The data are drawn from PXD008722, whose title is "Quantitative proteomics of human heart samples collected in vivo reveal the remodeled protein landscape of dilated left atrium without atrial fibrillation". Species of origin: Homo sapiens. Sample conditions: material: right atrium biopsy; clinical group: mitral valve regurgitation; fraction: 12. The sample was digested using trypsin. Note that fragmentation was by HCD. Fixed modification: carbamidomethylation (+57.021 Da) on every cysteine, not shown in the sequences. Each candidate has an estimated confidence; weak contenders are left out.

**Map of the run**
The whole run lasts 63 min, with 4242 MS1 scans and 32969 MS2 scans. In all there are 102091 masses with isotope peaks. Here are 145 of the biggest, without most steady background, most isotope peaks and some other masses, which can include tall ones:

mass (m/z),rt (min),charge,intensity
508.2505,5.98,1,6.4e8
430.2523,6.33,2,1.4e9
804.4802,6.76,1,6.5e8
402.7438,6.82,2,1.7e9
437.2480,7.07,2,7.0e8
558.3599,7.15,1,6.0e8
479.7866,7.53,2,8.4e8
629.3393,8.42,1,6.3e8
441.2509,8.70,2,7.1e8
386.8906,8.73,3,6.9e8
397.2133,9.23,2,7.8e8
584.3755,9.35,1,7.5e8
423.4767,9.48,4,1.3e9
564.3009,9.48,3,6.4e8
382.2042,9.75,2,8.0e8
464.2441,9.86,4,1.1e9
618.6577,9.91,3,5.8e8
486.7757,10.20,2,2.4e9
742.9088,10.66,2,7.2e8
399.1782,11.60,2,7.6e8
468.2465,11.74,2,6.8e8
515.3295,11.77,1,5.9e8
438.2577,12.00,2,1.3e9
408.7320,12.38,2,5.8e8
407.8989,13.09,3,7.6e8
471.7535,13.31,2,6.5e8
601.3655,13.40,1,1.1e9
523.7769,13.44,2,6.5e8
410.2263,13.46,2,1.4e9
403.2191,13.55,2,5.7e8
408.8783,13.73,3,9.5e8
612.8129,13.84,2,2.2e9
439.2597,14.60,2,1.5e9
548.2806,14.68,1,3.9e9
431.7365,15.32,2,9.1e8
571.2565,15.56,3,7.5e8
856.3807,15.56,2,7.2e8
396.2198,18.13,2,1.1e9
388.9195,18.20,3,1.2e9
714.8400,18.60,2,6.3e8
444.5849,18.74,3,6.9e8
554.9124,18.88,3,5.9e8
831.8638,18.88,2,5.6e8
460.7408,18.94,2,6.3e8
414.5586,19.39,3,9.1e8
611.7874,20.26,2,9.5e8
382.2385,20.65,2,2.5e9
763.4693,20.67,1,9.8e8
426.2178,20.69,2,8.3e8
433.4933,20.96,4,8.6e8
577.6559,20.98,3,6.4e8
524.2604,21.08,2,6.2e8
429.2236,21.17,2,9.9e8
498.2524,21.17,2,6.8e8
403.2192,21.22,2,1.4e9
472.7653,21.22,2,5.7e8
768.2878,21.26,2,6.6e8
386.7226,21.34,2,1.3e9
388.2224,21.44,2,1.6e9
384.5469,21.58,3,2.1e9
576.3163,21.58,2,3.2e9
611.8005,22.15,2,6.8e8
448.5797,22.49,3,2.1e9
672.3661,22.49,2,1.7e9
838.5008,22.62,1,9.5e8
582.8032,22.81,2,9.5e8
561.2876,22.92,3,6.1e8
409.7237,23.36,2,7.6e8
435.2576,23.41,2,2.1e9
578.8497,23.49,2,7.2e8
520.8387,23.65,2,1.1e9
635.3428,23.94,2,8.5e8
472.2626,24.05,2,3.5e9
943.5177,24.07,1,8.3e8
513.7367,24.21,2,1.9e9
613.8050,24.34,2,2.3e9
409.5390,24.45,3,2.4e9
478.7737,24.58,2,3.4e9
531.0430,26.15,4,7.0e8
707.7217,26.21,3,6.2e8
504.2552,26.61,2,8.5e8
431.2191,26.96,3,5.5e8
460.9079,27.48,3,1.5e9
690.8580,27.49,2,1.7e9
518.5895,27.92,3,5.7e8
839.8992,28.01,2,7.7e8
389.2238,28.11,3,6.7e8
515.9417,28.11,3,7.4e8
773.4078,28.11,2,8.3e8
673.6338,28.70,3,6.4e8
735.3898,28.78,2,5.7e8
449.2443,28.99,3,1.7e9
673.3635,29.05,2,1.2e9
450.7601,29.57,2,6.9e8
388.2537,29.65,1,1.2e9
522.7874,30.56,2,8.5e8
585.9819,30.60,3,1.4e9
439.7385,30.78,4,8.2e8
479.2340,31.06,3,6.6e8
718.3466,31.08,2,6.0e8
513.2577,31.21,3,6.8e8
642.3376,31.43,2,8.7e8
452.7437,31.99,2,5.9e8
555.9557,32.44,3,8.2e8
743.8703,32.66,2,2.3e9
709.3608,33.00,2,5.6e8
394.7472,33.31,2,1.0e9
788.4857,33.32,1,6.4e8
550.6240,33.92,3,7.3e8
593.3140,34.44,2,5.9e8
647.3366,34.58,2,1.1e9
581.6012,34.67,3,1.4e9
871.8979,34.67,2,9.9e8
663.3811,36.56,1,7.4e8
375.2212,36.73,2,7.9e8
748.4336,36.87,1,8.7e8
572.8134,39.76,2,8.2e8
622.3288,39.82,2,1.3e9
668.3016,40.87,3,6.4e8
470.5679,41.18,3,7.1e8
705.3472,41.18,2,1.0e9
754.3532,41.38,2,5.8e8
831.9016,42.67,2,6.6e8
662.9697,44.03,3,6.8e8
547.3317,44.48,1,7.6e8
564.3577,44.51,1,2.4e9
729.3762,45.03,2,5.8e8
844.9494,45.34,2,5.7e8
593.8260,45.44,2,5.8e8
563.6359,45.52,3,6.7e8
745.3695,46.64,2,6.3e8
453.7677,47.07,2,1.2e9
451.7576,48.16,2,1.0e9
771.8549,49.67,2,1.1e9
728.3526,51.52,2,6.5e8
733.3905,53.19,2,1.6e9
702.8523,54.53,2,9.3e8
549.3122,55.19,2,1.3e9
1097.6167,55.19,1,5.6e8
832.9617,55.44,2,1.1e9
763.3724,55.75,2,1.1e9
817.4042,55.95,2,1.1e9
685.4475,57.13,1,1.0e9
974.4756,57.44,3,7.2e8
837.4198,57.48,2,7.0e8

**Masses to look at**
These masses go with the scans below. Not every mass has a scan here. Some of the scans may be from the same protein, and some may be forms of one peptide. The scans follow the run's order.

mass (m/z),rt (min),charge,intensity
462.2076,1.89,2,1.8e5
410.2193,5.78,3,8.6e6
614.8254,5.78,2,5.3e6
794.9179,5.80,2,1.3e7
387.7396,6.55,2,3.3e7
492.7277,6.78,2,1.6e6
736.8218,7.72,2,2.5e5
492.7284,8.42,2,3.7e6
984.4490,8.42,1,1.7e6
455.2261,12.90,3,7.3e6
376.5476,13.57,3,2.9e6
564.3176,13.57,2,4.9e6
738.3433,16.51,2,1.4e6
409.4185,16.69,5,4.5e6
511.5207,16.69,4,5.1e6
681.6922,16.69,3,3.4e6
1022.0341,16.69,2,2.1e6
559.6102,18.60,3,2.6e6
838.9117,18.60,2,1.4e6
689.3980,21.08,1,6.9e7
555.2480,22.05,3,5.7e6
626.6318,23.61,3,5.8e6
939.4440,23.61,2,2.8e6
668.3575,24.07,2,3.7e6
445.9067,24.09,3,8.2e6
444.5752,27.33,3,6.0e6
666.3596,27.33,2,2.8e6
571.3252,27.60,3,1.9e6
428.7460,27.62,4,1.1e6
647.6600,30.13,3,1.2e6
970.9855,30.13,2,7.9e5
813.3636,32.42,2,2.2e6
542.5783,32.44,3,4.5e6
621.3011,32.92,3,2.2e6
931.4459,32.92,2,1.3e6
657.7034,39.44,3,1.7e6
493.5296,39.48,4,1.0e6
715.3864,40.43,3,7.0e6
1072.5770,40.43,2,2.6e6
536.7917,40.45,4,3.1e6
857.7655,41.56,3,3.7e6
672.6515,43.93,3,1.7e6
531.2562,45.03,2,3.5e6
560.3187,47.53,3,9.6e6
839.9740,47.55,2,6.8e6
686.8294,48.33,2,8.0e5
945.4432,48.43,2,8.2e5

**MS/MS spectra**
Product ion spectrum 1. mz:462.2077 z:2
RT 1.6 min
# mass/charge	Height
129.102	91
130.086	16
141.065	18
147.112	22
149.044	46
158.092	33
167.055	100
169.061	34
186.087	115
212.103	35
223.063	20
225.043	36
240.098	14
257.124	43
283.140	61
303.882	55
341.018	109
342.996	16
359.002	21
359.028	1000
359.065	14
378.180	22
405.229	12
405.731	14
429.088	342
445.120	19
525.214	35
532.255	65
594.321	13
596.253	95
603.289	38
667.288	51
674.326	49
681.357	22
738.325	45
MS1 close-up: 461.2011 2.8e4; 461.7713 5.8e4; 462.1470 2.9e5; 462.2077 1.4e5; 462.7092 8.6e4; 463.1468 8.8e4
Best candidate: ANAAAM(+15.99)CAK [confident, 99%]
Protein: Protein SON (SON, P18583)
Peak identities: 129.102 (y1-H2O) | 130.086 (y1-NH3) | 147.112 (y1) | 158.092 (a2) | 169.061 (b2-NH3) | 186.087 (b2) | 240.098 (b3-NH3) | 257.124 (b3) | 378.180 (y3) | 525.214 (y4) | 532.255 (y5-CH4SO) | 596.253 (y5) | 603.289 (y6-CH4SO) | 667.288 (y6) | 674.326 (y7-CH4SO) | 738.325 (y7)

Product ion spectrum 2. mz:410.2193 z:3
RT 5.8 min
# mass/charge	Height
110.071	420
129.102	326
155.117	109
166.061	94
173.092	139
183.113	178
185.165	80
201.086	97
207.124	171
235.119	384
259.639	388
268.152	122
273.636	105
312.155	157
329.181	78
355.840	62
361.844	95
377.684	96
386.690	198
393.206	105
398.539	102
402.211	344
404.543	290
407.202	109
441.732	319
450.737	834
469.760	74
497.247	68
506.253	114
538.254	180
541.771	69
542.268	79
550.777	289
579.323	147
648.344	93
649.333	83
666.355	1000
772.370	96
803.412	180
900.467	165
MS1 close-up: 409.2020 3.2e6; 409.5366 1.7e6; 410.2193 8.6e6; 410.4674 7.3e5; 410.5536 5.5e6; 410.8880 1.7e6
Best candidate: KAEPHSFREK [confident, 99%]
Protein: Tensin-2 (TNS2, Q63HR2)
Peak identities: 110.071 (imm(H)) | 129.102 (y1-H2O) | 173.092 (internal AE-CO) | 183.113 (b2-NH3) | 201.086 (internal AE) | 207.124 (internal PH-CO) | 235.119 (internal PH) | 273.636 (b5-NH3^2+) | 312.155 (b3-NH3) | 329.181 (b3) | 393.206 (y6-H2O^2+) | 402.211 (y6^2+) | 404.543 (parent-NH3^3+) | 441.732 (y7-H2O^2+) | 450.737 (y7^2+) | 506.253 (y8-H2O^2+) | 541.771 (b9^2+) | 542.268 (y9-NH3^2+) | 550.777 (y9^2+) | 579.323 (y4) | 648.344 (y5-H2O) | 649.333 (y5-NH3) | 666.355 (y5) | 803.412 (y6) | 900.467 (y7)

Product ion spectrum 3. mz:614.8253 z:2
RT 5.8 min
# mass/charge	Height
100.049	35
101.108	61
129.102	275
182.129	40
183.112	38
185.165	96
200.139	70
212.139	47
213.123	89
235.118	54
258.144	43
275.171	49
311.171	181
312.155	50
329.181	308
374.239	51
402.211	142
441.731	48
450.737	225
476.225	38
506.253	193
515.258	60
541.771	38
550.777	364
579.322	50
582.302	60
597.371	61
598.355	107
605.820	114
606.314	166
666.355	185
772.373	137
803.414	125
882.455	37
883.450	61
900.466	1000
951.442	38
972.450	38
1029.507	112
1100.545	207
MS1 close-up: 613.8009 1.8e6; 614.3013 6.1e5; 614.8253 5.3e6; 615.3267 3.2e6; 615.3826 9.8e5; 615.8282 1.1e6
Same neutral mass as scan 2, in a different charge state and at about the same time. Recurring here: scan 2's b9^2+, y4, y5, y6, y6^2+, y7, y7^2+ and y9^2+.
Best candidate: KAEPHSFREK [confident, 99%]
Protein: Tensin-2 (TNS2, Q63HR2)
Peak identities: 101.108 (a1) | 129.102 (y1-H2O) | 182.129 (b2-H2O) | 183.112 (b2-NH3) | 200.139 (b2) | 235.118 (internal PH) | 258.144 (y2-H2O) | 311.171 (b3-H2O) | 312.155 (b3-NH3) | 329.181 (b3) | 402.211 (y6^2+) | 441.731 (y7-H2O^2+) | 450.737 (y7^2+) | 506.253 (y8-H2O^2+) | 515.258 (y8^2+) | 541.771 (b9^2+) | 550.777 (y9^2+) | 579.322 (y4) | 605.820 (parent-H2O^2+) | 606.314 (parent-NH3^2+) | 666.355 (y5) | 803.414 (y6) | 882.455 (y7-H2O) | 900.466 (y7) | 1029.507 (y8) | 1100.545 (y9)

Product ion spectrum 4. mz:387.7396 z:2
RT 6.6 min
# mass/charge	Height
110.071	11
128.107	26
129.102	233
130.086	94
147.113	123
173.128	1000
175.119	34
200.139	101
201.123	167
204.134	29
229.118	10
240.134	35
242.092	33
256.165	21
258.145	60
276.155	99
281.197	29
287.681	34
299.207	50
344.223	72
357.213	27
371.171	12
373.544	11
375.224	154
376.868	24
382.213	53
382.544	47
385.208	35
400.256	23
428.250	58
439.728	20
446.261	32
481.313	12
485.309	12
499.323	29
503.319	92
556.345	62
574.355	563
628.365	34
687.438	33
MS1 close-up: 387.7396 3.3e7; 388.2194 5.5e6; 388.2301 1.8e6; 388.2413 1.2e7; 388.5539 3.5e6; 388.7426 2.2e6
Best candidate: SLAKVEK [confident, 99%]
Protein: Antithrombin-III (SERPINC1, P01008)
Peak identities: 129.102 (y1-H2O) | 130.086 (y1-NH3) | 147.113 (y1) | 173.128 (a2) | 200.139 (internal AK) | 201.123 (b2) | 229.118 (internal VE) | 258.145 (y2-H2O) | 276.155 (y2) | 287.681 (y5^2+) | 299.207 (internal AKV) | 344.223 (y6^2+) | 357.213 (y3-H2O) | 375.224 (y3) | 400.256 (b4) | 428.250 (internal AKVE) | 481.313 (b5-H2O) | 485.309 (y4-H2O) | 499.323 (b5) | 503.319 (y4) | 556.345 (y5-H2O) | 574.355 (y5) | 628.365 (b6) | 687.438 (y6)

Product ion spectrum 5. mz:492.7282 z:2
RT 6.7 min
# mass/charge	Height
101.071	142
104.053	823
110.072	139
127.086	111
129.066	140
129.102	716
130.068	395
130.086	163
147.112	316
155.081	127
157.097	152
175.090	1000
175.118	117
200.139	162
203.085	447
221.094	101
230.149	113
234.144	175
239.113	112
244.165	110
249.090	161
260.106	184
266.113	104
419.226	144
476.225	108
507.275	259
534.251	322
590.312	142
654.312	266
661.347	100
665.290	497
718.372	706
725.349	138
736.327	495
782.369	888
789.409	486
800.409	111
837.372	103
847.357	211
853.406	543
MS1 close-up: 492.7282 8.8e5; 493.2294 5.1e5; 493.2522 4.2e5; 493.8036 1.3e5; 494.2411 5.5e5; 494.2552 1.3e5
Best candidate: MAGAM(+15.99)STTAK [confident, 99%]
Protein: Charged multivesicular body protein 2b (CHMP2B, Q9UQN3)
Peak identities: 101.071 (internal AG-CO) | 104.053 (imm(M)) | 129.066 (internal AG) | 129.102 (y1-H2O) | 130.086 (y1-NH3) | 147.112 (y1) | 175.090 (a2) | 200.139 (y2-H2O) | 203.085 (b2) | 260.106 (b3) | 507.275 (y5) | 590.312 (y6-CH4SO) | 654.312 (y6) | 661.347 (y7-CH4SO) | 718.372 (y8-CH4SO) | 725.349 (y7) | 782.369 (y8) | 789.409 (y9-CH4SO) | 853.406 (y9)
Probable second peptide in the scan: M(+15.99)TAMDNASK, charge 2, m/z 492.71; its peaks: 234.144 (y2) | 249.090 (b2) | 419.226 (y4) | 534.251 (y5) | 665.290 (y6) | 736.327 (y7) | 837.372 (y8)

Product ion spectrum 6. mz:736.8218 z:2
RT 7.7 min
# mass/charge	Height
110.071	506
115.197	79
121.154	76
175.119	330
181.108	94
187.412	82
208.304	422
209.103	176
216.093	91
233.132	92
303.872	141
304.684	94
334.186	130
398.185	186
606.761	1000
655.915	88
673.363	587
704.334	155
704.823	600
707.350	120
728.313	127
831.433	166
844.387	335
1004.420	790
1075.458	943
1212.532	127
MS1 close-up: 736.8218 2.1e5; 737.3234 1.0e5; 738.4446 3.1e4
Best candidate: M(+15.99)LHACTSEGSAHR [probable, 90%]
Protein: Hepatocyte growth factor activator serine protease (HGFAC, Q04756)
Peak identities: 110.071 (imm(H)) | 175.119 (y1) | 181.108 (internal HA-CO) | 209.103 (internal HA) | 233.132 (a2) | 334.186 (b3-CH4SO) | 398.185 (b3) | 606.761 (y11^2+) | 704.823 (parent-CH4SO^2+) | 728.313 (parent-NH3^2+) | 844.387 (y8) | 1004.420 (y9) | 1075.458 (y10)

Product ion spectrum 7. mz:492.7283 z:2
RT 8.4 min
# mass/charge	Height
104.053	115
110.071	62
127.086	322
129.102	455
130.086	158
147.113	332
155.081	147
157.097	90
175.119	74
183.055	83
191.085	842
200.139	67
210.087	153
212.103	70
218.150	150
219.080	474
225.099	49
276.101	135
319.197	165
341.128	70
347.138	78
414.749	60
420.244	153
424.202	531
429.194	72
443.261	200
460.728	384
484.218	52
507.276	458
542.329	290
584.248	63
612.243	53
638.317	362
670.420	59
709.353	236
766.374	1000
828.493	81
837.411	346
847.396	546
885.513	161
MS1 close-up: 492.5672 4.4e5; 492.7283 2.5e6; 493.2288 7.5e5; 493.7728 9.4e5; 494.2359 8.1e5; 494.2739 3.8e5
Best candidate: M(+15.99)AGAMSTTAK [confident, 99%]
Protein: Charged multivesicular body protein 2b (CHMP2B, Q9UQN3)
Peak identities: 104.053 (imm(M)) | 129.102 (y1-H2O) | 130.086 (y1-NH3) | 147.113 (y1) | 155.081 (b2-CH4SO) | 191.085 (a2) | 200.139 (y2-H2O) | 212.103 (b3-CH4SO) | 218.150 (y2) | 219.080 (b2) | 276.101 (b3) | 319.197 (y3) | 347.138 (b4) | 420.244 (y4) | 460.728 (parent-CH4SO^2+) | 484.218 (parent-NH3^2+) | 507.276 (y5) | 638.317 (y6) | 709.353 (y7) | 766.374 (y8) | 837.411 (y9)

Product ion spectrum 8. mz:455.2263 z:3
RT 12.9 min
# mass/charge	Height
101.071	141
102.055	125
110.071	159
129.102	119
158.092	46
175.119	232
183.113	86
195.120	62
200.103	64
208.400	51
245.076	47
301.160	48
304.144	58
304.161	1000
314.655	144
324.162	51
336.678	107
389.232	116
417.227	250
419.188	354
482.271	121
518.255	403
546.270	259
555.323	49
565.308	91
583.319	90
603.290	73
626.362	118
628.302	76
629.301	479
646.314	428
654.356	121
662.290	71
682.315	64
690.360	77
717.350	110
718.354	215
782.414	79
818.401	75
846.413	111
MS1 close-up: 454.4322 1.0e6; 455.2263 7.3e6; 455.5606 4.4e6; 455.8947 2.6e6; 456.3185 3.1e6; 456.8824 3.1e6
Best candidate: RM(+15.99)IETAQVDER [confident, 99%]
Protein: Ras-related protein Rab-21 (RAB21, Q9UL25)
Peak identities: 101.071 (imm(Q)) | 102.055 (imm(E)) | 158.092 (y1-NH3) | 175.119 (y1) | 200.103 (internal AQ) | 245.076 (internal DE) | 304.144 (b2) | 304.161 (y2) | 314.655 (y5-H2O^2+) | 324.162 (b5^2+) | 389.232 (a3) | 417.227 (b3) | 419.188 (y3) | 482.271 (b4-CH4SO) | 518.255 (y4) | 546.270 (b4) | 583.319 (b5-CH4SO) | 628.302 (y5-H2O) | 629.301 (b5-H2O) | 646.314 (y5) | 654.356 (b6-CH4SO) | 690.360 (a6) | 717.350 (y6) | 718.354 (b6) | 782.414 (b7-CH4SO) | 818.401 (y7) | 846.413 (b7)

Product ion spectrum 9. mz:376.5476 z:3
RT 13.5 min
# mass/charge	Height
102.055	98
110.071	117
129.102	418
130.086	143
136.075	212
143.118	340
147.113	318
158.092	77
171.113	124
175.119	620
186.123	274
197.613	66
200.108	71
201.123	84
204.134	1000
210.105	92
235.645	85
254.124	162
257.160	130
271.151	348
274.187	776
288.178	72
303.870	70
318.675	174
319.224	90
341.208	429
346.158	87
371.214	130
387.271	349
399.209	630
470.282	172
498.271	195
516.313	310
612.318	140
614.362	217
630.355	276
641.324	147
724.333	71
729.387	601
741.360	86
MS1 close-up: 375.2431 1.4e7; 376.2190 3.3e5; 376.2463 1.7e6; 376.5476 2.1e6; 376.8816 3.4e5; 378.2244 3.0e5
Best candidate: NRQVNELVR [confident, 99%]
Protein: Platelet-activating factor acetylhydrolase IB subunit alpha1 (PAFAH1B3, Q15102)
Peak identities: 102.055 (imm(E)) | 158.092 (y1-NH3) | 175.119 (y1) | 200.108 (b3^2+) | 254.124 (b2-NH3) | 257.160 (y2-NH3) | 271.151 (b2) | 274.187 (y2) | 371.214 (a3) | 387.271 (y3) | 399.209 (b3) | 516.313 (y4) | 612.318 (b5) | 630.355 (y5) | 724.333 (b6-NH3) | 741.360 (b6)

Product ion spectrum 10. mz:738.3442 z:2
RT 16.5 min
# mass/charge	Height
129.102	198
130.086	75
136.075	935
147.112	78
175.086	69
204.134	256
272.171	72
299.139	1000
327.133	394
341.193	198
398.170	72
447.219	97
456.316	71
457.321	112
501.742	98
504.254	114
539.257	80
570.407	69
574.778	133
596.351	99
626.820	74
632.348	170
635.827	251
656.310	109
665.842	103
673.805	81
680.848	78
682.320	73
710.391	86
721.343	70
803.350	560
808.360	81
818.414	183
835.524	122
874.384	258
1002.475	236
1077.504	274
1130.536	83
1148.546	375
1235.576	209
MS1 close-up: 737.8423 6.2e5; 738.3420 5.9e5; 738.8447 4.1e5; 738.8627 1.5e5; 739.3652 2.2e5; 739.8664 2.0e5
Best candidate: AVM(+15.99)NGLAPGSN(+0.98)GQDK [likely, 75%]
Protein: Sorbin and SH3 domain-containing protein 1 (SORBS1, Q9BX66), if the peptide is right
Peak identities: 129.102 (y1-H2O) | 130.086 (y1-NH3) | 147.112 (y1) | 447.219 (y4) | 656.310 (b7-NH3) | 803.350 (y8) | 874.384 (y9)

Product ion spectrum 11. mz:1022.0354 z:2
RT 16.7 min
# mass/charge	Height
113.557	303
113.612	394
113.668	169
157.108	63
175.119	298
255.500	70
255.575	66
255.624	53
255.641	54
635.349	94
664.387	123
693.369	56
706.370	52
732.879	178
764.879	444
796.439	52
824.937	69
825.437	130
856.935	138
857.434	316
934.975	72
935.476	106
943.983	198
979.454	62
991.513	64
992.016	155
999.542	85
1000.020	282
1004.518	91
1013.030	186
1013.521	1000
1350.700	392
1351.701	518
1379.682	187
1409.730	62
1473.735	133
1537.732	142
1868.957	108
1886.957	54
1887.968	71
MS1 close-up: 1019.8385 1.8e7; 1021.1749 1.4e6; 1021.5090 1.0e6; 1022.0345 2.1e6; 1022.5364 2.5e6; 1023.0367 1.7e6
Best candidate: RHTGVIPTHHQFITNER [probable, 90%]
Protein: Sorbin and SH3 domain-containing protein 1 (SORBS1, Q9BX66)
Peak identities: 157.108 (y1-H2O) | 175.119 (y1) | 664.387 (b6) | 706.370 (b12^2+) | 824.937 (y14^2+) | 825.437 (y14^2+ isotope) | 934.975 (b16^2+) | 935.476 (y16-NH3^2+) | 943.983 (y16^2+) | 999.542 (b9) | 1013.030 (parent-H2O^2+) | 1013.521 (parent-NH3^2+) | 1379.682 (y11) | 1868.957 (b16) | 1886.957 (y16) | 1887.968 (y16 isotope)

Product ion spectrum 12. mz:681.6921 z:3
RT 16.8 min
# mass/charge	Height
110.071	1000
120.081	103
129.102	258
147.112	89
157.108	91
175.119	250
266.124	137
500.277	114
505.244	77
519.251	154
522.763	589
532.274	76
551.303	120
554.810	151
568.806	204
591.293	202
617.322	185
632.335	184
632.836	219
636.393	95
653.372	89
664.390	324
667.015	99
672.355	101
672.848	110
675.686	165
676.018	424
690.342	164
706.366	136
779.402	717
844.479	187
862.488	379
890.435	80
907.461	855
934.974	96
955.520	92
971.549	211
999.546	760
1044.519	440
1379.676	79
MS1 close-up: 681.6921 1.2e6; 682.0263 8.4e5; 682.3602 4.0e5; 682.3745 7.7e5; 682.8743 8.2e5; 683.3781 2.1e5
Same neutral mass as scan 11, at another charge and at about the same time. Shared peaks include that scan's b6, b9, b12^2+, b16^2+, y1 and y11.
Best candidate: RHTGVIPTHHQFITNER [confident, 99%]
Protein: Sorbin and SH3 domain-containing protein 1 (SORBS1, Q9BX66)
Peak identities: 110.071 (imm(H)) | 120.081 (imm(F)) | 157.108 (y1-H2O) | 175.119 (y1) | 266.124 (internal HQ) | 500.277 (b9^2+) | 519.251 (y4) | 522.763 (y8^2+) | 551.303 (b5) | 568.806 (b10^2+) | 591.293 (y9^2+) | 632.335 (y5) | 632.836 (b11^2+) | 636.393 (a6) | 664.390 (b6) | 675.686 (parent-H2O^3+) | 676.018 (parent-NH3^3+) | 690.342 (y11^2+) | 706.366 (b12^2+) | 779.402 (y6) | 844.479 (b8-H2O) | 862.488 (b8) | 890.435 (y7-NH3) | 907.461 (y7) | 934.974 (b16^2+) | 971.549 (a9) | 999.546 (b9) | 1044.519 (y8) | 1379.676 (y11)

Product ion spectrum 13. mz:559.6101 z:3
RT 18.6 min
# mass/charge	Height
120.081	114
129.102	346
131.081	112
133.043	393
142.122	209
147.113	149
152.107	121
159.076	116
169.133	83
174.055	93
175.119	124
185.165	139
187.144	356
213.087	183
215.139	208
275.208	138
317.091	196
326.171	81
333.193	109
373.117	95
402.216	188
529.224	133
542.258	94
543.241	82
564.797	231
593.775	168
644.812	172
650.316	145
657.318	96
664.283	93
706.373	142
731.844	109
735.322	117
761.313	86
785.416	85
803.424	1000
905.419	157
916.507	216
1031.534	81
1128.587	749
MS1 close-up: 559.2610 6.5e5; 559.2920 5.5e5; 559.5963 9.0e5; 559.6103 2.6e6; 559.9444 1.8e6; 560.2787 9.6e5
Best candidate: LTSSCPDLPSQTDKK [confident, 99%]
Protein: Syntaxin-17 (STX17, P56962)
Peak identities: 129.102 (y1-H2O) | 133.043 (imm(C(cam))) | 147.113 (y1) | 187.144 (a2) | 213.087 (internal PD) | 215.139 (b2) | 275.208 (y2) | 326.171 (internal PDL) | 373.117 (internal CPD) | 402.216 (y7^2+) | 529.224 (internal PSQTD) | 564.797 (y10^2+) | 644.812 (y11^2+) | 657.318 (internal PSQTDK) | 706.373 (y6) | 731.844 (y13^2+) | 761.313 (b7) | 785.416 (y7-H2O) | 803.424 (y7) | 916.507 (y8) | 1031.534 (y9) | 1128.587 (y10)

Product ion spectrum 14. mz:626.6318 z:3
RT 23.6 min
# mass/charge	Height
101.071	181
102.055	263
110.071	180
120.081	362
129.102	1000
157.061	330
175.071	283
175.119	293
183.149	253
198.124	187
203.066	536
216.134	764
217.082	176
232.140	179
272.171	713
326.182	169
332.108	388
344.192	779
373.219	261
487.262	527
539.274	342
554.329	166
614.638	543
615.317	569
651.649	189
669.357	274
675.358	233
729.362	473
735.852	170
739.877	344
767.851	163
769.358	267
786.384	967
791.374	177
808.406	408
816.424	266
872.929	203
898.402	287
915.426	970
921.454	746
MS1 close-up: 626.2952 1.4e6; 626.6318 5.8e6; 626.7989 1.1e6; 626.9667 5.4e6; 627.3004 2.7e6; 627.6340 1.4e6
Best candidate: SKQPLDFM(+15.99)EGNQNTPR [confident, 99%]
Protein: Inactive phospholipase C-like protein 1 (PLCL1, Q15111)
Peak identities: 101.071 (imm(Q)) | 102.055 (imm(E)) | 120.081 (imm(F)) | 175.119 (y1) | 198.124 (b2-H2O) | 216.134 (b2) | 272.171 (y2) | 326.182 (b3-H2O) | 344.192 (b3) | 373.219 (y3) | 487.262 (y4) | 554.329 (b5) | 615.317 (y5) | 669.357 (b6) | 729.362 (y6) | 735.852 (y13-CH4SO^2+) | 767.851 (y13^2+) | 769.358 (y7-NH3) | 786.384 (y7) | 816.424 (b7) | 898.402 (y8-NH3) | 915.426 (y8)

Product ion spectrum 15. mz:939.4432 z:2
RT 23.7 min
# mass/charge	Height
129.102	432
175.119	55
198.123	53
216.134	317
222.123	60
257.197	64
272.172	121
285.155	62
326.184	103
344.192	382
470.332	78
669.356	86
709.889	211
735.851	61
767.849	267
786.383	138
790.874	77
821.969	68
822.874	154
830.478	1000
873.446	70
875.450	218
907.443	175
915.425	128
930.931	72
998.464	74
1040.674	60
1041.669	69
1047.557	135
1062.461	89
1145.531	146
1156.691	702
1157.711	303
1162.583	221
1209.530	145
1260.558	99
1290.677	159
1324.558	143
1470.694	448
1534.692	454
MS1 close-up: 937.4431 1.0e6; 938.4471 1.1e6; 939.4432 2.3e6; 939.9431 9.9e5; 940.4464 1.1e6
The same neutral mass as scan 14, in a different charge state and at about the same time. Shared peaks include scan 14's b2, b3, b6, y1, y2, y7, y8 and y13^2+.
Best candidate: SKQPLDFM(+15.99)EGNQNTPR [confident, 99%]
Protein: Inactive phospholipase C-like protein 1 (PLCL1, Q15111)
Peak identities: 175.119 (y1) | 198.123 (b2-H2O) | 216.134 (b2) | 272.172 (y2) | 326.184 (b3-H2O) | 344.192 (b3) | 669.356 (b6) | 735.851 (y13-CH4SO^2+) | 767.849 (y13^2+) | 786.383 (y7) | 822.874 (y14-H2O^2+) | 907.443 (parent-CH4SO^2+) | 915.425 (y8) | 930.931 (parent-NH3^2+) | 998.464 (y9-CH4SO) | 1062.461 (y9) | 1145.531 (y10-CH4SO) | 1209.530 (y10) | 1260.558 (y11-CH4SO) | 1324.558 (y11) | 1470.694 (y13-CH4SO) | 1534.692 (y13)

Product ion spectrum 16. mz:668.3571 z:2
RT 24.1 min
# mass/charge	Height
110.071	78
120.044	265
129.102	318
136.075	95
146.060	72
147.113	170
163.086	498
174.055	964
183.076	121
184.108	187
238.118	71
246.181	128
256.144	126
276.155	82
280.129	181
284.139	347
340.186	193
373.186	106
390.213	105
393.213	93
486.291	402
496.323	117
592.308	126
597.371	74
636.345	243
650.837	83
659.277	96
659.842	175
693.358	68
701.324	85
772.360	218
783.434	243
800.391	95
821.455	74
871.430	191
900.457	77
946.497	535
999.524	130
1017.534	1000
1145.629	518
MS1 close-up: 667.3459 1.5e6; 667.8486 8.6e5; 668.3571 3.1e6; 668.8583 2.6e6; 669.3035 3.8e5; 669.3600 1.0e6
Best candidate: W(+3.99)KAYDATHLVK [probable, 90%]
Protein: S-formylglutathione hydrolase (ESD, P10768)
Peak identities: 110.071 (imm(H)) | 129.102 (y1-H2O) | 136.075 (imm(Y)) | 147.113 (y1) | 163.086 (a1) | 246.181 (y2) | 373.186 (b3-NH3) | 390.213 (b3) | 496.323 (y4) | 597.371 (y5) | 659.842 (parent-NH3^2+) | 783.434 (y7) | 946.497 (y8) | 999.524 (y9-H2O) | 1017.534 (y9) | 1145.629 (y10)

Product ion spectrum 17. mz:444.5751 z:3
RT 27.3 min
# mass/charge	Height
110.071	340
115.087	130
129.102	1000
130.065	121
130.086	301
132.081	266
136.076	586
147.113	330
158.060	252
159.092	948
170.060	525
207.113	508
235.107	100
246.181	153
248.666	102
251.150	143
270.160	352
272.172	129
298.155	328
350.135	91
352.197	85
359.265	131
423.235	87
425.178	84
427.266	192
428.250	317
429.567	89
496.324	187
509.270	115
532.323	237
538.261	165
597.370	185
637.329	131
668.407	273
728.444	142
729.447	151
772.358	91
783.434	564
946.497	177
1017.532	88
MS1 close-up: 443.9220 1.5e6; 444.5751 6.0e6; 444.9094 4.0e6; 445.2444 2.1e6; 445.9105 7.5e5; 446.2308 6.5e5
Against scan 16, the neutral mass is about 4.00 Da lighter. The peaks in common include that scan's y1, y2, y4, y5, y7, y8 and y9.
Best candidate: WKAYDATHLVK [confident, 99%]
Protein: S-formylglutathione hydrolase (ESD, P10768)
Peak identities: 110.071 (imm(H)) | 129.102 (y1-H2O) | 130.086 (y1-NH3) | 136.076 (imm(Y)) | 147.113 (y1) | 159.092 (imm(W)) | 207.113 (internal AY-CO) | 235.107 (internal AY) | 246.181 (y2) | 248.666 (y4^2+) | 251.150 (internal HL) | 298.155 (b2-NH3) | 350.135 (internal AYD) | 352.197 (internal THL) | 359.265 (y3) | 423.235 (internal ATHL) | 425.178 (internal DATH) | 496.324 (y4) | 509.270 (y9^2+) | 597.370 (y5) | 668.407 (y6) | 783.434 (y7) | 946.497 (y8) | 1017.532 (y9)

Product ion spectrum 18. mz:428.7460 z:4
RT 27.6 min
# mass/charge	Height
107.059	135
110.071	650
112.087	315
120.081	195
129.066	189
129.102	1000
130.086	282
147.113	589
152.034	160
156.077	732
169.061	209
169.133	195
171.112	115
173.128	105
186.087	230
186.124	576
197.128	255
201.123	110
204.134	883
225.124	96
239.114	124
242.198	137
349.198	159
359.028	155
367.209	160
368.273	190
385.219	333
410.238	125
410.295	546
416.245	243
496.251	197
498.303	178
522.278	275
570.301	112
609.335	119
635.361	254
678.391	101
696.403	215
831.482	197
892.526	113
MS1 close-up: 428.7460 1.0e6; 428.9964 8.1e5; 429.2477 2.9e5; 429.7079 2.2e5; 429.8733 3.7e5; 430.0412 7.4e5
Best candidate: GQDIRIPTPVIHTKH [confident, 99%]
Protein: Creatine kinase U-type, mitochondrial (CKMT1A, P12532)
Peak identities: 110.071 (imm(H)) | 112.087 (imm(R-NH3)) | 156.077 (y1) | 169.061 (b2-NH3) | 186.087 (b2) | 367.209 (y3-H2O) | 385.219 (y3) | 416.245 (y7^2+) | 498.303 (internal DIRI) | 522.278 (y4) | 570.301 (b5) | 635.361 (y5) | 831.482 (y7)

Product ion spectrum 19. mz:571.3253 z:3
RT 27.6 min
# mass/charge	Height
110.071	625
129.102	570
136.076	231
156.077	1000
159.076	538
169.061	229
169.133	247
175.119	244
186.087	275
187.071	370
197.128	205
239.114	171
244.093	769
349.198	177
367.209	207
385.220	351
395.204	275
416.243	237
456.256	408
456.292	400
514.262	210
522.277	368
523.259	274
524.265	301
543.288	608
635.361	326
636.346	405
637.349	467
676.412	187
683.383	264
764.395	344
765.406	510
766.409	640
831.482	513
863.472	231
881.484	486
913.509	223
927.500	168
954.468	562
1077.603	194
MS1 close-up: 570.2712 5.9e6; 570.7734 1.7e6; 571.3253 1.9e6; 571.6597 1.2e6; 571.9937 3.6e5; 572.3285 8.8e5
The same neutral mass as scan 18, at another charge and at about the same time. Recurring here: that scan's b2, y1, y3, y4, y5, y7 and y7^2+.
Best candidate: GQDIRIPTPVIHTKH [confident, 99%]
Protein: Creatine kinase U-type, mitochondrial (CKMT1A, P12532)
Peak identities: 110.071 (imm(H)) | 156.077 (y1) | 169.061 (b2-NH3) | 186.087 (b2) | 367.209 (y3-H2O) | 385.220 (y3) | 416.243 (y7^2+) | 522.277 (y4) | 635.361 (y5) | 676.412 (internal PVIHTK) | 683.383 (b6) | 831.482 (y7) | 863.472 (b8-H2O) | 881.484 (b8) | 1077.603 (b10)
Probable second peptide in the scan: DAGMQLQGYR, charge 2, m/z 569.77; its peaks: 175.119 (y1) | 187.071 (b2) | 244.093 (b3) | 395.204 (y3) | 523.259 (y4) | 636.346 (y5)

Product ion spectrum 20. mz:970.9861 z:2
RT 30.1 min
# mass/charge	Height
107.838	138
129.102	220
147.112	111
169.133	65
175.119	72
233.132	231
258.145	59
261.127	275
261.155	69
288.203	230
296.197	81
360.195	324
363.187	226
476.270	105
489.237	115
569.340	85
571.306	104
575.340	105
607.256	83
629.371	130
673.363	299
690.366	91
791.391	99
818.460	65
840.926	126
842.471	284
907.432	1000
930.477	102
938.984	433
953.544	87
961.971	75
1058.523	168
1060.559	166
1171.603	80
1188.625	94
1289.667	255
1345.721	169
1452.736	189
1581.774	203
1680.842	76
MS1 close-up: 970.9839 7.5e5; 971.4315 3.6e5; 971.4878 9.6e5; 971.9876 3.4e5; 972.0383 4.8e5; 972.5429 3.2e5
Best candidate: M(+15.99)LVEYTQNQKDVLSEK [confident, 99%]
Protein: Regulation of nuclear pre-mRNA domain-containing protein 1B (RPRD1B, Q9NQG5)
Peak identities: 129.102 (y1-H2O) | 147.112 (y1) | 233.132 (a2) | 258.145 (y2-H2O) | 261.127 (b2) | 296.197 (b3-CH4SO) | 360.195 (b3) | 363.187 (y3) | 476.270 (y4) | 489.237 (b4) | 575.340 (y5) | 690.366 (y6) | 791.391 (y13^2+) | 818.460 (y7) | 840.926 (y14^2+) | 938.984 (parent-CH4SO^2+) | 961.971 (parent-H2O^2+) | 1060.559 (y9) | 1171.603 (y10-NH3) | 1188.625 (y10) | 1289.667 (y11) | 1452.736 (y12) | 1581.774 (y13) | 1680.842 (y14)

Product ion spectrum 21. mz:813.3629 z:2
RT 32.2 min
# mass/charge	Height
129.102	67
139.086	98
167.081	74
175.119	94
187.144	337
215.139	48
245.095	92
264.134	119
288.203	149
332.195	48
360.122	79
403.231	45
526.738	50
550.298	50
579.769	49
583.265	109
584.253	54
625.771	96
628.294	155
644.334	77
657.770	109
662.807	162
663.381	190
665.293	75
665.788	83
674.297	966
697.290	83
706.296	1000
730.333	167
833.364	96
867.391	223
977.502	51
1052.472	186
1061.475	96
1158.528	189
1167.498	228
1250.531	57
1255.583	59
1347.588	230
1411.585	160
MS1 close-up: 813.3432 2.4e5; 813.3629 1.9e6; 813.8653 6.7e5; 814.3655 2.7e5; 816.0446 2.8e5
Best candidate: TIPM(+15.99)DGQHFCFTR [confident, 99%]
Protein: Aldehyde dehydrogenase X, mitochondrial (ALDH1B1, P30837)
Peak identities: 175.119 (y1) | 187.144 (a2) | 215.139 (b2) | 245.095 (internal PM(+15.99)) | 360.122 (internal PM(+15.99)D) | 526.738 (y8^2+) | 583.265 (y4) | 584.253 (y9^2+) | 625.771 (y10-CH4SO^2+) | 657.770 (y10^2+) | 674.297 (y11-CH4SO^2+) | 697.290 (y11-H2O^2+) | 706.296 (y11^2+) | 730.333 (y5) | 867.391 (y6) | 1052.472 (y8) | 1167.498 (y9) | 1250.531 (y10-CH4SO) | 1347.588 (y11-CH4SO) | 1411.585 (y11)

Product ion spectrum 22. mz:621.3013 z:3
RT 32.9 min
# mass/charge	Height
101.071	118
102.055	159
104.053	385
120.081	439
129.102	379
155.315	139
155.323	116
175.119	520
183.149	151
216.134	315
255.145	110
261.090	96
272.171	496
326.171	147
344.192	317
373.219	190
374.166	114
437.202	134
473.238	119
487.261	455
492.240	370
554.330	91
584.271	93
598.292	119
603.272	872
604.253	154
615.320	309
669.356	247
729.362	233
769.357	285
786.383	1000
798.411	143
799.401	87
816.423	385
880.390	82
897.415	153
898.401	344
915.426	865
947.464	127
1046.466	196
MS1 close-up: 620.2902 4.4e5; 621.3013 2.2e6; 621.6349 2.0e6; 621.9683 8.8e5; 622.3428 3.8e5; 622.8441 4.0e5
Compared with scan 15, the neutral mass is about 15.99 Da lighter. Shared peaks include that scan's b2, b3, b6, y1, y2, y7 and y8. Moved by the same mass: that scan's y9 to 1046.466.
Best candidate: SKQPLDFMEGNQNTPR [confident, 99%]
Protein: Inactive phospholipase C-like protein 1 (PLCL1, Q15111)
Peak identities: 101.071 (imm(Q)) | 102.055 (imm(E)) | 104.053 (imm(M)) | 120.081 (imm(F)) | 175.119 (y1) | 216.134 (b2) | 255.145 (y2-NH3) | 261.090 (internal ME) | 272.171 (y2) | 326.171 (internal PLD) | 344.192 (b3) | 373.219 (y3) | 473.238 (internal PLDF) | 487.261 (y4) | 554.330 (b5) | 598.292 (y5-NH3) | 615.320 (y5) | 669.356 (b6) | 729.362 (y6) | 769.357 (y7-NH3) | 786.383 (y7) | 798.411 (b7-H2O) | 799.401 (b7-NH3) | 816.423 (b7) | 897.415 (y8-H2O) | 898.401 (y8-NH3) | 915.426 (y8) | 947.464 (b8) | 1046.466 (y9)

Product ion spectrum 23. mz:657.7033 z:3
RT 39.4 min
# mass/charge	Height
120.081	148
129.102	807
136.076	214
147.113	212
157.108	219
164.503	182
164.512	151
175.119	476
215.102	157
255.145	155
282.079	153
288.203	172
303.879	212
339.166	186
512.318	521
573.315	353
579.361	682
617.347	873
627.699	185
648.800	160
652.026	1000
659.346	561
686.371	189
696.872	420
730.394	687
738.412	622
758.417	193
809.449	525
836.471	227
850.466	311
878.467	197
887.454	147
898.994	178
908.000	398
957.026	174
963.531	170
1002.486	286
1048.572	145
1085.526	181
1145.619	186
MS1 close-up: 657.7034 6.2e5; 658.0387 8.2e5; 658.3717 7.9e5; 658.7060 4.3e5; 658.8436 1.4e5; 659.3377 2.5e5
Best candidate: RLLEPEAPGLCRPPLPR [confident, 99%]
Protein: Afadin (AFDN, P55196)
Peak identities: 157.108 (y1-H2O) | 175.119 (y1) | 255.145 (y2-NH3) | 512.318 (b4) | 573.315 (y10-NH3^2+) | 579.361 (y5) | 617.347 (y11^2+) | 652.026 (parent-NH3^3+) | 696.872 (b12^2+) | 730.394 (y13^2+) | 738.412 (b6) | 809.449 (b7) | 850.466 (b15^2+) | 878.467 (y7-NH3) | 898.994 (b16^2+) | 908.000 (y16^2+) | 963.531 (b9) | 1048.572 (y9-NH3) | 1145.619 (y10-NH3)

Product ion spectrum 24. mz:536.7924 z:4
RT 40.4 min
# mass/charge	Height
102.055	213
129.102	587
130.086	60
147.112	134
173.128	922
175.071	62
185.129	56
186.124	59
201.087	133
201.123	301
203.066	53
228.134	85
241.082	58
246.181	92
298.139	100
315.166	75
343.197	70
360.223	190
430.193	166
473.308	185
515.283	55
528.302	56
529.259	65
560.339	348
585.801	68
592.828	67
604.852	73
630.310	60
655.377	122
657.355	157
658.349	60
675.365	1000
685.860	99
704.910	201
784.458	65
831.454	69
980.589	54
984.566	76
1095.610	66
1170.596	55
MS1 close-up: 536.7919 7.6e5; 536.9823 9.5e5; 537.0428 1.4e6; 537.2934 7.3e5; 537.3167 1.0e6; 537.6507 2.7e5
Best candidate: SIKADDKLIAEEGVDSLNVK [confident, 99%]
Protein: Mitochondrial proton/calcium exchanger protein (LETM1, O95202)
Peak identities: 102.055 (imm(E)) | 129.102 (y1-H2O) | 130.086 (y1-NH3) | 147.112 (y1) | 173.128 (a2) | 175.071 (internal DS-CO) | 185.129 (internal IA) | 201.087 (internal AE) | 201.123 (b2) | 203.066 (internal DS) | 228.134 (internal LN) | 246.181 (y2) | 315.166 (internal KAD) | 343.197 (y3-NH3) | 360.223 (y3) | 430.193 (internal KADD) | 473.308 (y4) | 515.283 (b5) | 528.302 (b10^2+) | 560.339 (y5) | 592.828 (b11^2+) | 630.310 (b6) | 657.355 (b12^2+) | 675.365 (y6) | 685.860 (b13^2+) | 831.454 (y8) | 984.566 (b9)

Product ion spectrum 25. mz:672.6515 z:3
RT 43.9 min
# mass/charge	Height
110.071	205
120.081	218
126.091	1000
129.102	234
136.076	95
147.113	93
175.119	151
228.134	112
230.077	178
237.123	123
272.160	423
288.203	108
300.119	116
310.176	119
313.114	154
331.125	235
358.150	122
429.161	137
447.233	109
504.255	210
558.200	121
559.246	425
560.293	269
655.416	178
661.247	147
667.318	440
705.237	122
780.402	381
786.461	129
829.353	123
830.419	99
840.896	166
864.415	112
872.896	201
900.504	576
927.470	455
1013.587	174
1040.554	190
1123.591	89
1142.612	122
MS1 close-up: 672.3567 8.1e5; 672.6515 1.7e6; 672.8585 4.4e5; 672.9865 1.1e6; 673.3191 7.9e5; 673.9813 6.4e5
Best candidate: TK(+42.01)PSDEEM(+15.99)LFIYGHYK [possible, 55%]; (+42.01)-TKPSDEEM(+15.99)LFIYGHYK [unlikely, 30%]
Localization is not certain.
Protein: Acyl-CoA-binding protein (DBI, P07108)
Peak identities for the leading candidate: 110.071 (imm(H)) | 120.081 (imm(F)) | 126.091 (imm(K(ac)-NH3)) | 129.102 (y1-H2O) | 136.076 (imm(Y)) | 147.113 (y1) | 272.160 (b2) | 300.119 (internal PSD) | 310.176 (y2) | 358.150 (internal YGH) | 429.161 (internal PSDE) | 447.233 (y3) | 504.255 (y4) | 558.200 (internal PSDEE) | 667.318 (y5) | 705.237 (internal PSDEEM(+15.99)) | 780.402 (y6) | 829.353 (b7) | 840.896 (y14-CH4SO^2+) | 872.896 (y14^2+) | 927.470 (y7) | 1040.554 (y8) | 1123.591 (y9-CH4SO)

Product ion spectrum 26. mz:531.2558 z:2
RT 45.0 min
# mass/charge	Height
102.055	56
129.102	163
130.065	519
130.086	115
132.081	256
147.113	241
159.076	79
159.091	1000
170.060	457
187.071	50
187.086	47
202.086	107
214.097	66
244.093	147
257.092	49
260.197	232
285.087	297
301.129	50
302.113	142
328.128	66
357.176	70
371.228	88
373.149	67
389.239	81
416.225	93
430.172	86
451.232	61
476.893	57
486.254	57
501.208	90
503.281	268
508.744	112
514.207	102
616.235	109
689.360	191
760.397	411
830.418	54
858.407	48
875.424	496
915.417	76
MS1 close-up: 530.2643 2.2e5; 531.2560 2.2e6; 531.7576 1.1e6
Best candidate: WDAWNELK [confident, 99%]
Protein: Acyl-CoA-binding protein (DBI, P07108)
Peak identities: 102.055 (imm(E)) | 129.102 (y1-H2O) | 130.086 (y1-NH3) | 147.113 (y1) | 159.076 (internal DA-CO) | 159.091 (imm(W)) | 187.071 (internal DA) | 244.093 (internal NE) | 260.197 (y2) | 301.129 (internal WN) | 302.113 (b2) | 357.176 (internal NEL) | 371.228 (y3-H2O) | 373.149 (b3) | 389.239 (y3) | 430.172 (internal WNE) | 486.254 (y4-NH3) | 501.208 (internal AWNE) | 503.281 (y4) | 689.360 (y5) | 760.397 (y6) | 875.424 (y7)

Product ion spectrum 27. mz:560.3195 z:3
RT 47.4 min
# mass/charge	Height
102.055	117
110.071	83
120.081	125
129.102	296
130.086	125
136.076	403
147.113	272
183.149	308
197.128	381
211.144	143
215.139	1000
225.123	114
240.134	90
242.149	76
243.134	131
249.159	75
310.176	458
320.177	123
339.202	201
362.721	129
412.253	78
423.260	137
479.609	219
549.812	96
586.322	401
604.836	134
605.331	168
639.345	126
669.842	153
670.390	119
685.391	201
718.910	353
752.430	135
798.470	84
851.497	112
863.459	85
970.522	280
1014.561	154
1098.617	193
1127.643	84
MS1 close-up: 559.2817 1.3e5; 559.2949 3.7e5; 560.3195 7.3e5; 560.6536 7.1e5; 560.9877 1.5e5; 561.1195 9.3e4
Best candidate: ELPLQKGDIVYIYK [confident, 99%]
Protein: Sorbin and SH3 domain-containing protein 1 (SORBS1, Q9BX66)
Peak identities: 102.055 (a1) | 129.102 (y1-H2O) | 130.086 (y1-NH3) | 136.076 (imm(Y)) | 147.113 (y1) | 183.149 (internal LP-CO) | 211.144 (internal LP) | 215.139 (a2) | 225.123 (b2-H2O) | 242.149 (internal LQ) | 243.134 (b2) | 310.176 (y2) | 339.202 (internal PLQ) | 423.260 (y3) | 479.609 (y12^3+) | 549.812 (y9^2+) | 586.322 (y4) | 604.836 (y10-H2O^2+) | 605.331 (y10-NH3^2+) | 639.345 (internal PLQKGD) | 670.390 (y11^2+) | 685.391 (y5) | 718.910 (y12^2+) | 798.470 (y6) | 863.459 (b8-H2O) | 970.522 (y8) | 1098.617 (y9)

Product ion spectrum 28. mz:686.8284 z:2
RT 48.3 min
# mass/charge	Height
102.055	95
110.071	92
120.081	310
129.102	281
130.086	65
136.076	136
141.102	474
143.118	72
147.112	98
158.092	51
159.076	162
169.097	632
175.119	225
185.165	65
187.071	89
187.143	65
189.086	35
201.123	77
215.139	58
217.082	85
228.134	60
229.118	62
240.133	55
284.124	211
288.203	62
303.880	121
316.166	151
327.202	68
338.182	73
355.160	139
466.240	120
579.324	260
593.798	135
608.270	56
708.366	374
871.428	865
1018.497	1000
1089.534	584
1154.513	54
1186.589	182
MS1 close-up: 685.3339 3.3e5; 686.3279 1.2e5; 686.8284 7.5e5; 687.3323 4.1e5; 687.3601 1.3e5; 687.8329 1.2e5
Best candidate: DAPAFYELQYR [confident, 99%]
Protein: A disintegrin and metalloproteinase with thrombospondin motifs 7 (ADAMTS7, Q9UKP4)
Peak identities: 102.055 (imm(E)) | 120.081 (imm(F)) | 136.076 (imm(Y)) | 141.102 (internal AP-CO) | 158.092 (y1-NH3) | 159.076 (a2) | 169.097 (internal AP) | 175.119 (y1) | 187.071 (b2) | 240.133 (internal APA) | 284.124 (b3) | 316.166 (internal PAF) | 338.182 (y2) | 355.160 (b4) | 466.240 (y3) | 579.324 (y4) | 593.798 (y9^2+) | 608.270 (internal PAFYE) | 708.366 (y5) | 871.428 (y6) | 1018.497 (y7) | 1089.534 (y8) | 1186.589 (y9)

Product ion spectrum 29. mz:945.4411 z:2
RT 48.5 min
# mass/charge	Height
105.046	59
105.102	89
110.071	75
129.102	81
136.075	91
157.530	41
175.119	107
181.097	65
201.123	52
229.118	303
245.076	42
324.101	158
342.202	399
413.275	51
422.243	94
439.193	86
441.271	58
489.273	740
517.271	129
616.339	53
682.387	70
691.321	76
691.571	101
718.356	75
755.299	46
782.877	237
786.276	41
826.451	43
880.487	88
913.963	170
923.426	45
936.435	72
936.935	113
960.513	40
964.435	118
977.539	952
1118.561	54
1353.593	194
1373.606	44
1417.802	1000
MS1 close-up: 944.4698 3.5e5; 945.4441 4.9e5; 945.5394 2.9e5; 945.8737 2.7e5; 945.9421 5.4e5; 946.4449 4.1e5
Best candidate: (-17.03)-QVDENWYEGRIPGTSR [probable, 90%]
Protein: Sorbin and SH3 domain-containing protein 1 (SORBS1, Q9BX66)
Peak identities: 136.075 (imm(Y)) | 175.119 (y1) | 422.243 (y8^2+) | 517.271 (y5) | 718.356 (y12^2+) | 755.299 (b6) | 782.877 (y13^2+) | 826.451 (y8-NH3) | 936.435 (parent-H2O^2+) | 936.935 (parent-NH3^2+) | 1118.561 (y10-NH3) | 1373.606 (b11)

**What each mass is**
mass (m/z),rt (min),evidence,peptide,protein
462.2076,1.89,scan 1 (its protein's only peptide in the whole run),ANAAAM(+15.99)CAK,SON (rests on one peptide)
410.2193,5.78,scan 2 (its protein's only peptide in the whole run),KAEPHSFREK,TNS2 (rests on one peptide)
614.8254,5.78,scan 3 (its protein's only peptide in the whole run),KAEPHSFREK,TNS2 (rests on one peptide)
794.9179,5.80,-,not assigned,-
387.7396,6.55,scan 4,SLAKVEK,SERPINC1
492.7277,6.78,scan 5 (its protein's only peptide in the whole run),MAGAM(+15.99)STTAK,CHMP2B (rests on one peptide)
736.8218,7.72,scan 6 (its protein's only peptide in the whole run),M(+15.99)LHACTSEGSAHR,HGFAC (rests on one peptide)
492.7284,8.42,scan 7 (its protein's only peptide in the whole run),M(+15.99)AGAMSTTAK,CHMP2B (rests on one peptide)
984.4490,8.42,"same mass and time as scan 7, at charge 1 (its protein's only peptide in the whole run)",M(+15.99)AGAMSTTAK,CHMP2B (rests on one peptide)
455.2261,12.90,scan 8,RM(+15.99)IETAQVDER,RAB21
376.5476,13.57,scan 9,NRQVNELVR,PAFAH1B3
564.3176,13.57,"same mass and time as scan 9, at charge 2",NRQVNELVR,PAFAH1B3
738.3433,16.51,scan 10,AVM(+15.99)NGLAPGSN(+0.98)GQDK (uncertain),"SORBS1, if the peptide is right"
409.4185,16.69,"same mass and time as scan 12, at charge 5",RHTGVIPTHHQFITNER,SORBS1
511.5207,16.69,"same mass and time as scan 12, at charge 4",RHTGVIPTHHQFITNER,SORBS1
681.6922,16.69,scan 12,RHTGVIPTHHQFITNER,SORBS1
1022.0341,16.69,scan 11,RHTGVIPTHHQFITNER,SORBS1
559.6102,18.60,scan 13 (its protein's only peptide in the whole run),LTSSCPDLPSQTDKK,STX17 (rests on one peptide)
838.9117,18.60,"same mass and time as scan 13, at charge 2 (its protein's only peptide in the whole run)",LTSSCPDLPSQTDKK,STX17 (rests on one peptide)
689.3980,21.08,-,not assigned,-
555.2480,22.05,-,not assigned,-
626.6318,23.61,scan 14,SKQPLDFM(+15.99)EGNQNTPR,PLCL1
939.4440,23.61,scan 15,SKQPLDFM(+15.99)EGNQNTPR,PLCL1
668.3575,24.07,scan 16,W(+3.99)KAYDATHLVK,ESD
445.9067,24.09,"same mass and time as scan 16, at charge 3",W(+3.99)KAYDATHLVK,ESD
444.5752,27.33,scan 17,WKAYDATHLVK,ESD
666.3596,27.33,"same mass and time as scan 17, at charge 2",WKAYDATHLVK,ESD
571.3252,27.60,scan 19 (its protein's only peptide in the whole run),GQDIRIPTPVIHTKH,CKMT1A (rests on one peptide)
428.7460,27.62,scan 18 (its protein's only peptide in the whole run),GQDIRIPTPVIHTKH,CKMT1A (rests on one peptide)
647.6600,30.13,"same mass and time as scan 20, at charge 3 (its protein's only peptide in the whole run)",M(+15.99)LVEYTQNQKDVLSEK,RPRD1B (rests on one peptide)
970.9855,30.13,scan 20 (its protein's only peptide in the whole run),M(+15.99)LVEYTQNQKDVLSEK,RPRD1B (rests on one peptide)
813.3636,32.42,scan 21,TIPM(+15.99)DGQHFCFTR,ALDH1B1
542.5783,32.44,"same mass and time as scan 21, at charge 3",TIPM(+15.99)DGQHFCFTR,ALDH1B1
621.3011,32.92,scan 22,SKQPLDFMEGNQNTPR,PLCL1
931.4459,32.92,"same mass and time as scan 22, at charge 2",SKQPLDFMEGNQNTPR,PLCL1
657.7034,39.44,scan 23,RLLEPEAPGLCRPPLPR,AFDN
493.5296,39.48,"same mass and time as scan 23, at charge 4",RLLEPEAPGLCRPPLPR,AFDN
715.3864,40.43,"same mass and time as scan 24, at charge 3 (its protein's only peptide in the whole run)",SIKADDKLIAEEGVDSLNVK,LETM1 (rests on one peptide)
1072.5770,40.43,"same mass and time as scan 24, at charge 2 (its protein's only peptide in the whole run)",SIKADDKLIAEEGVDSLNVK,LETM1 (rests on one peptide)
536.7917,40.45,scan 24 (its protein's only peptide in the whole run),SIKADDKLIAEEGVDSLNVK,LETM1 (rests on one peptide)
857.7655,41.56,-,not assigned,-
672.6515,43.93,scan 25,TK(+42.01)PSDEEM(+15.99)LFIYGHYK (site uncertain),DBI
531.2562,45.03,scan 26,WDAWNELK,DBI
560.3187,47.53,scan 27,ELPLQKGDIVYIYK,SORBS1
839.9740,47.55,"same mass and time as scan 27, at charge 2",ELPLQKGDIVYIYK,SORBS1
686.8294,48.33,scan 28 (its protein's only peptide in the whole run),DAPAFYELQYR,ADAMTS7 (rests on one peptide)
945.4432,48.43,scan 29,(-17.03)-QVDENWYEGRIPGTSR,SORBS1

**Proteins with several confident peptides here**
- Scans 11, 12, 27 and 29: 3 peptides of Sorbin and SH3 domain-containing protein 1 (SORBS1, Q9BX66). These scans cover residues 760-776, 811-824 and 899-914 of its 1292 residues. Scan 10 may belong here too.
- Scans 25 and 26: 2 peptides of Acyl-CoA-binding protein (DBI, P07108). These scans cover residues 18-33 and 56-63 of its 87 residues.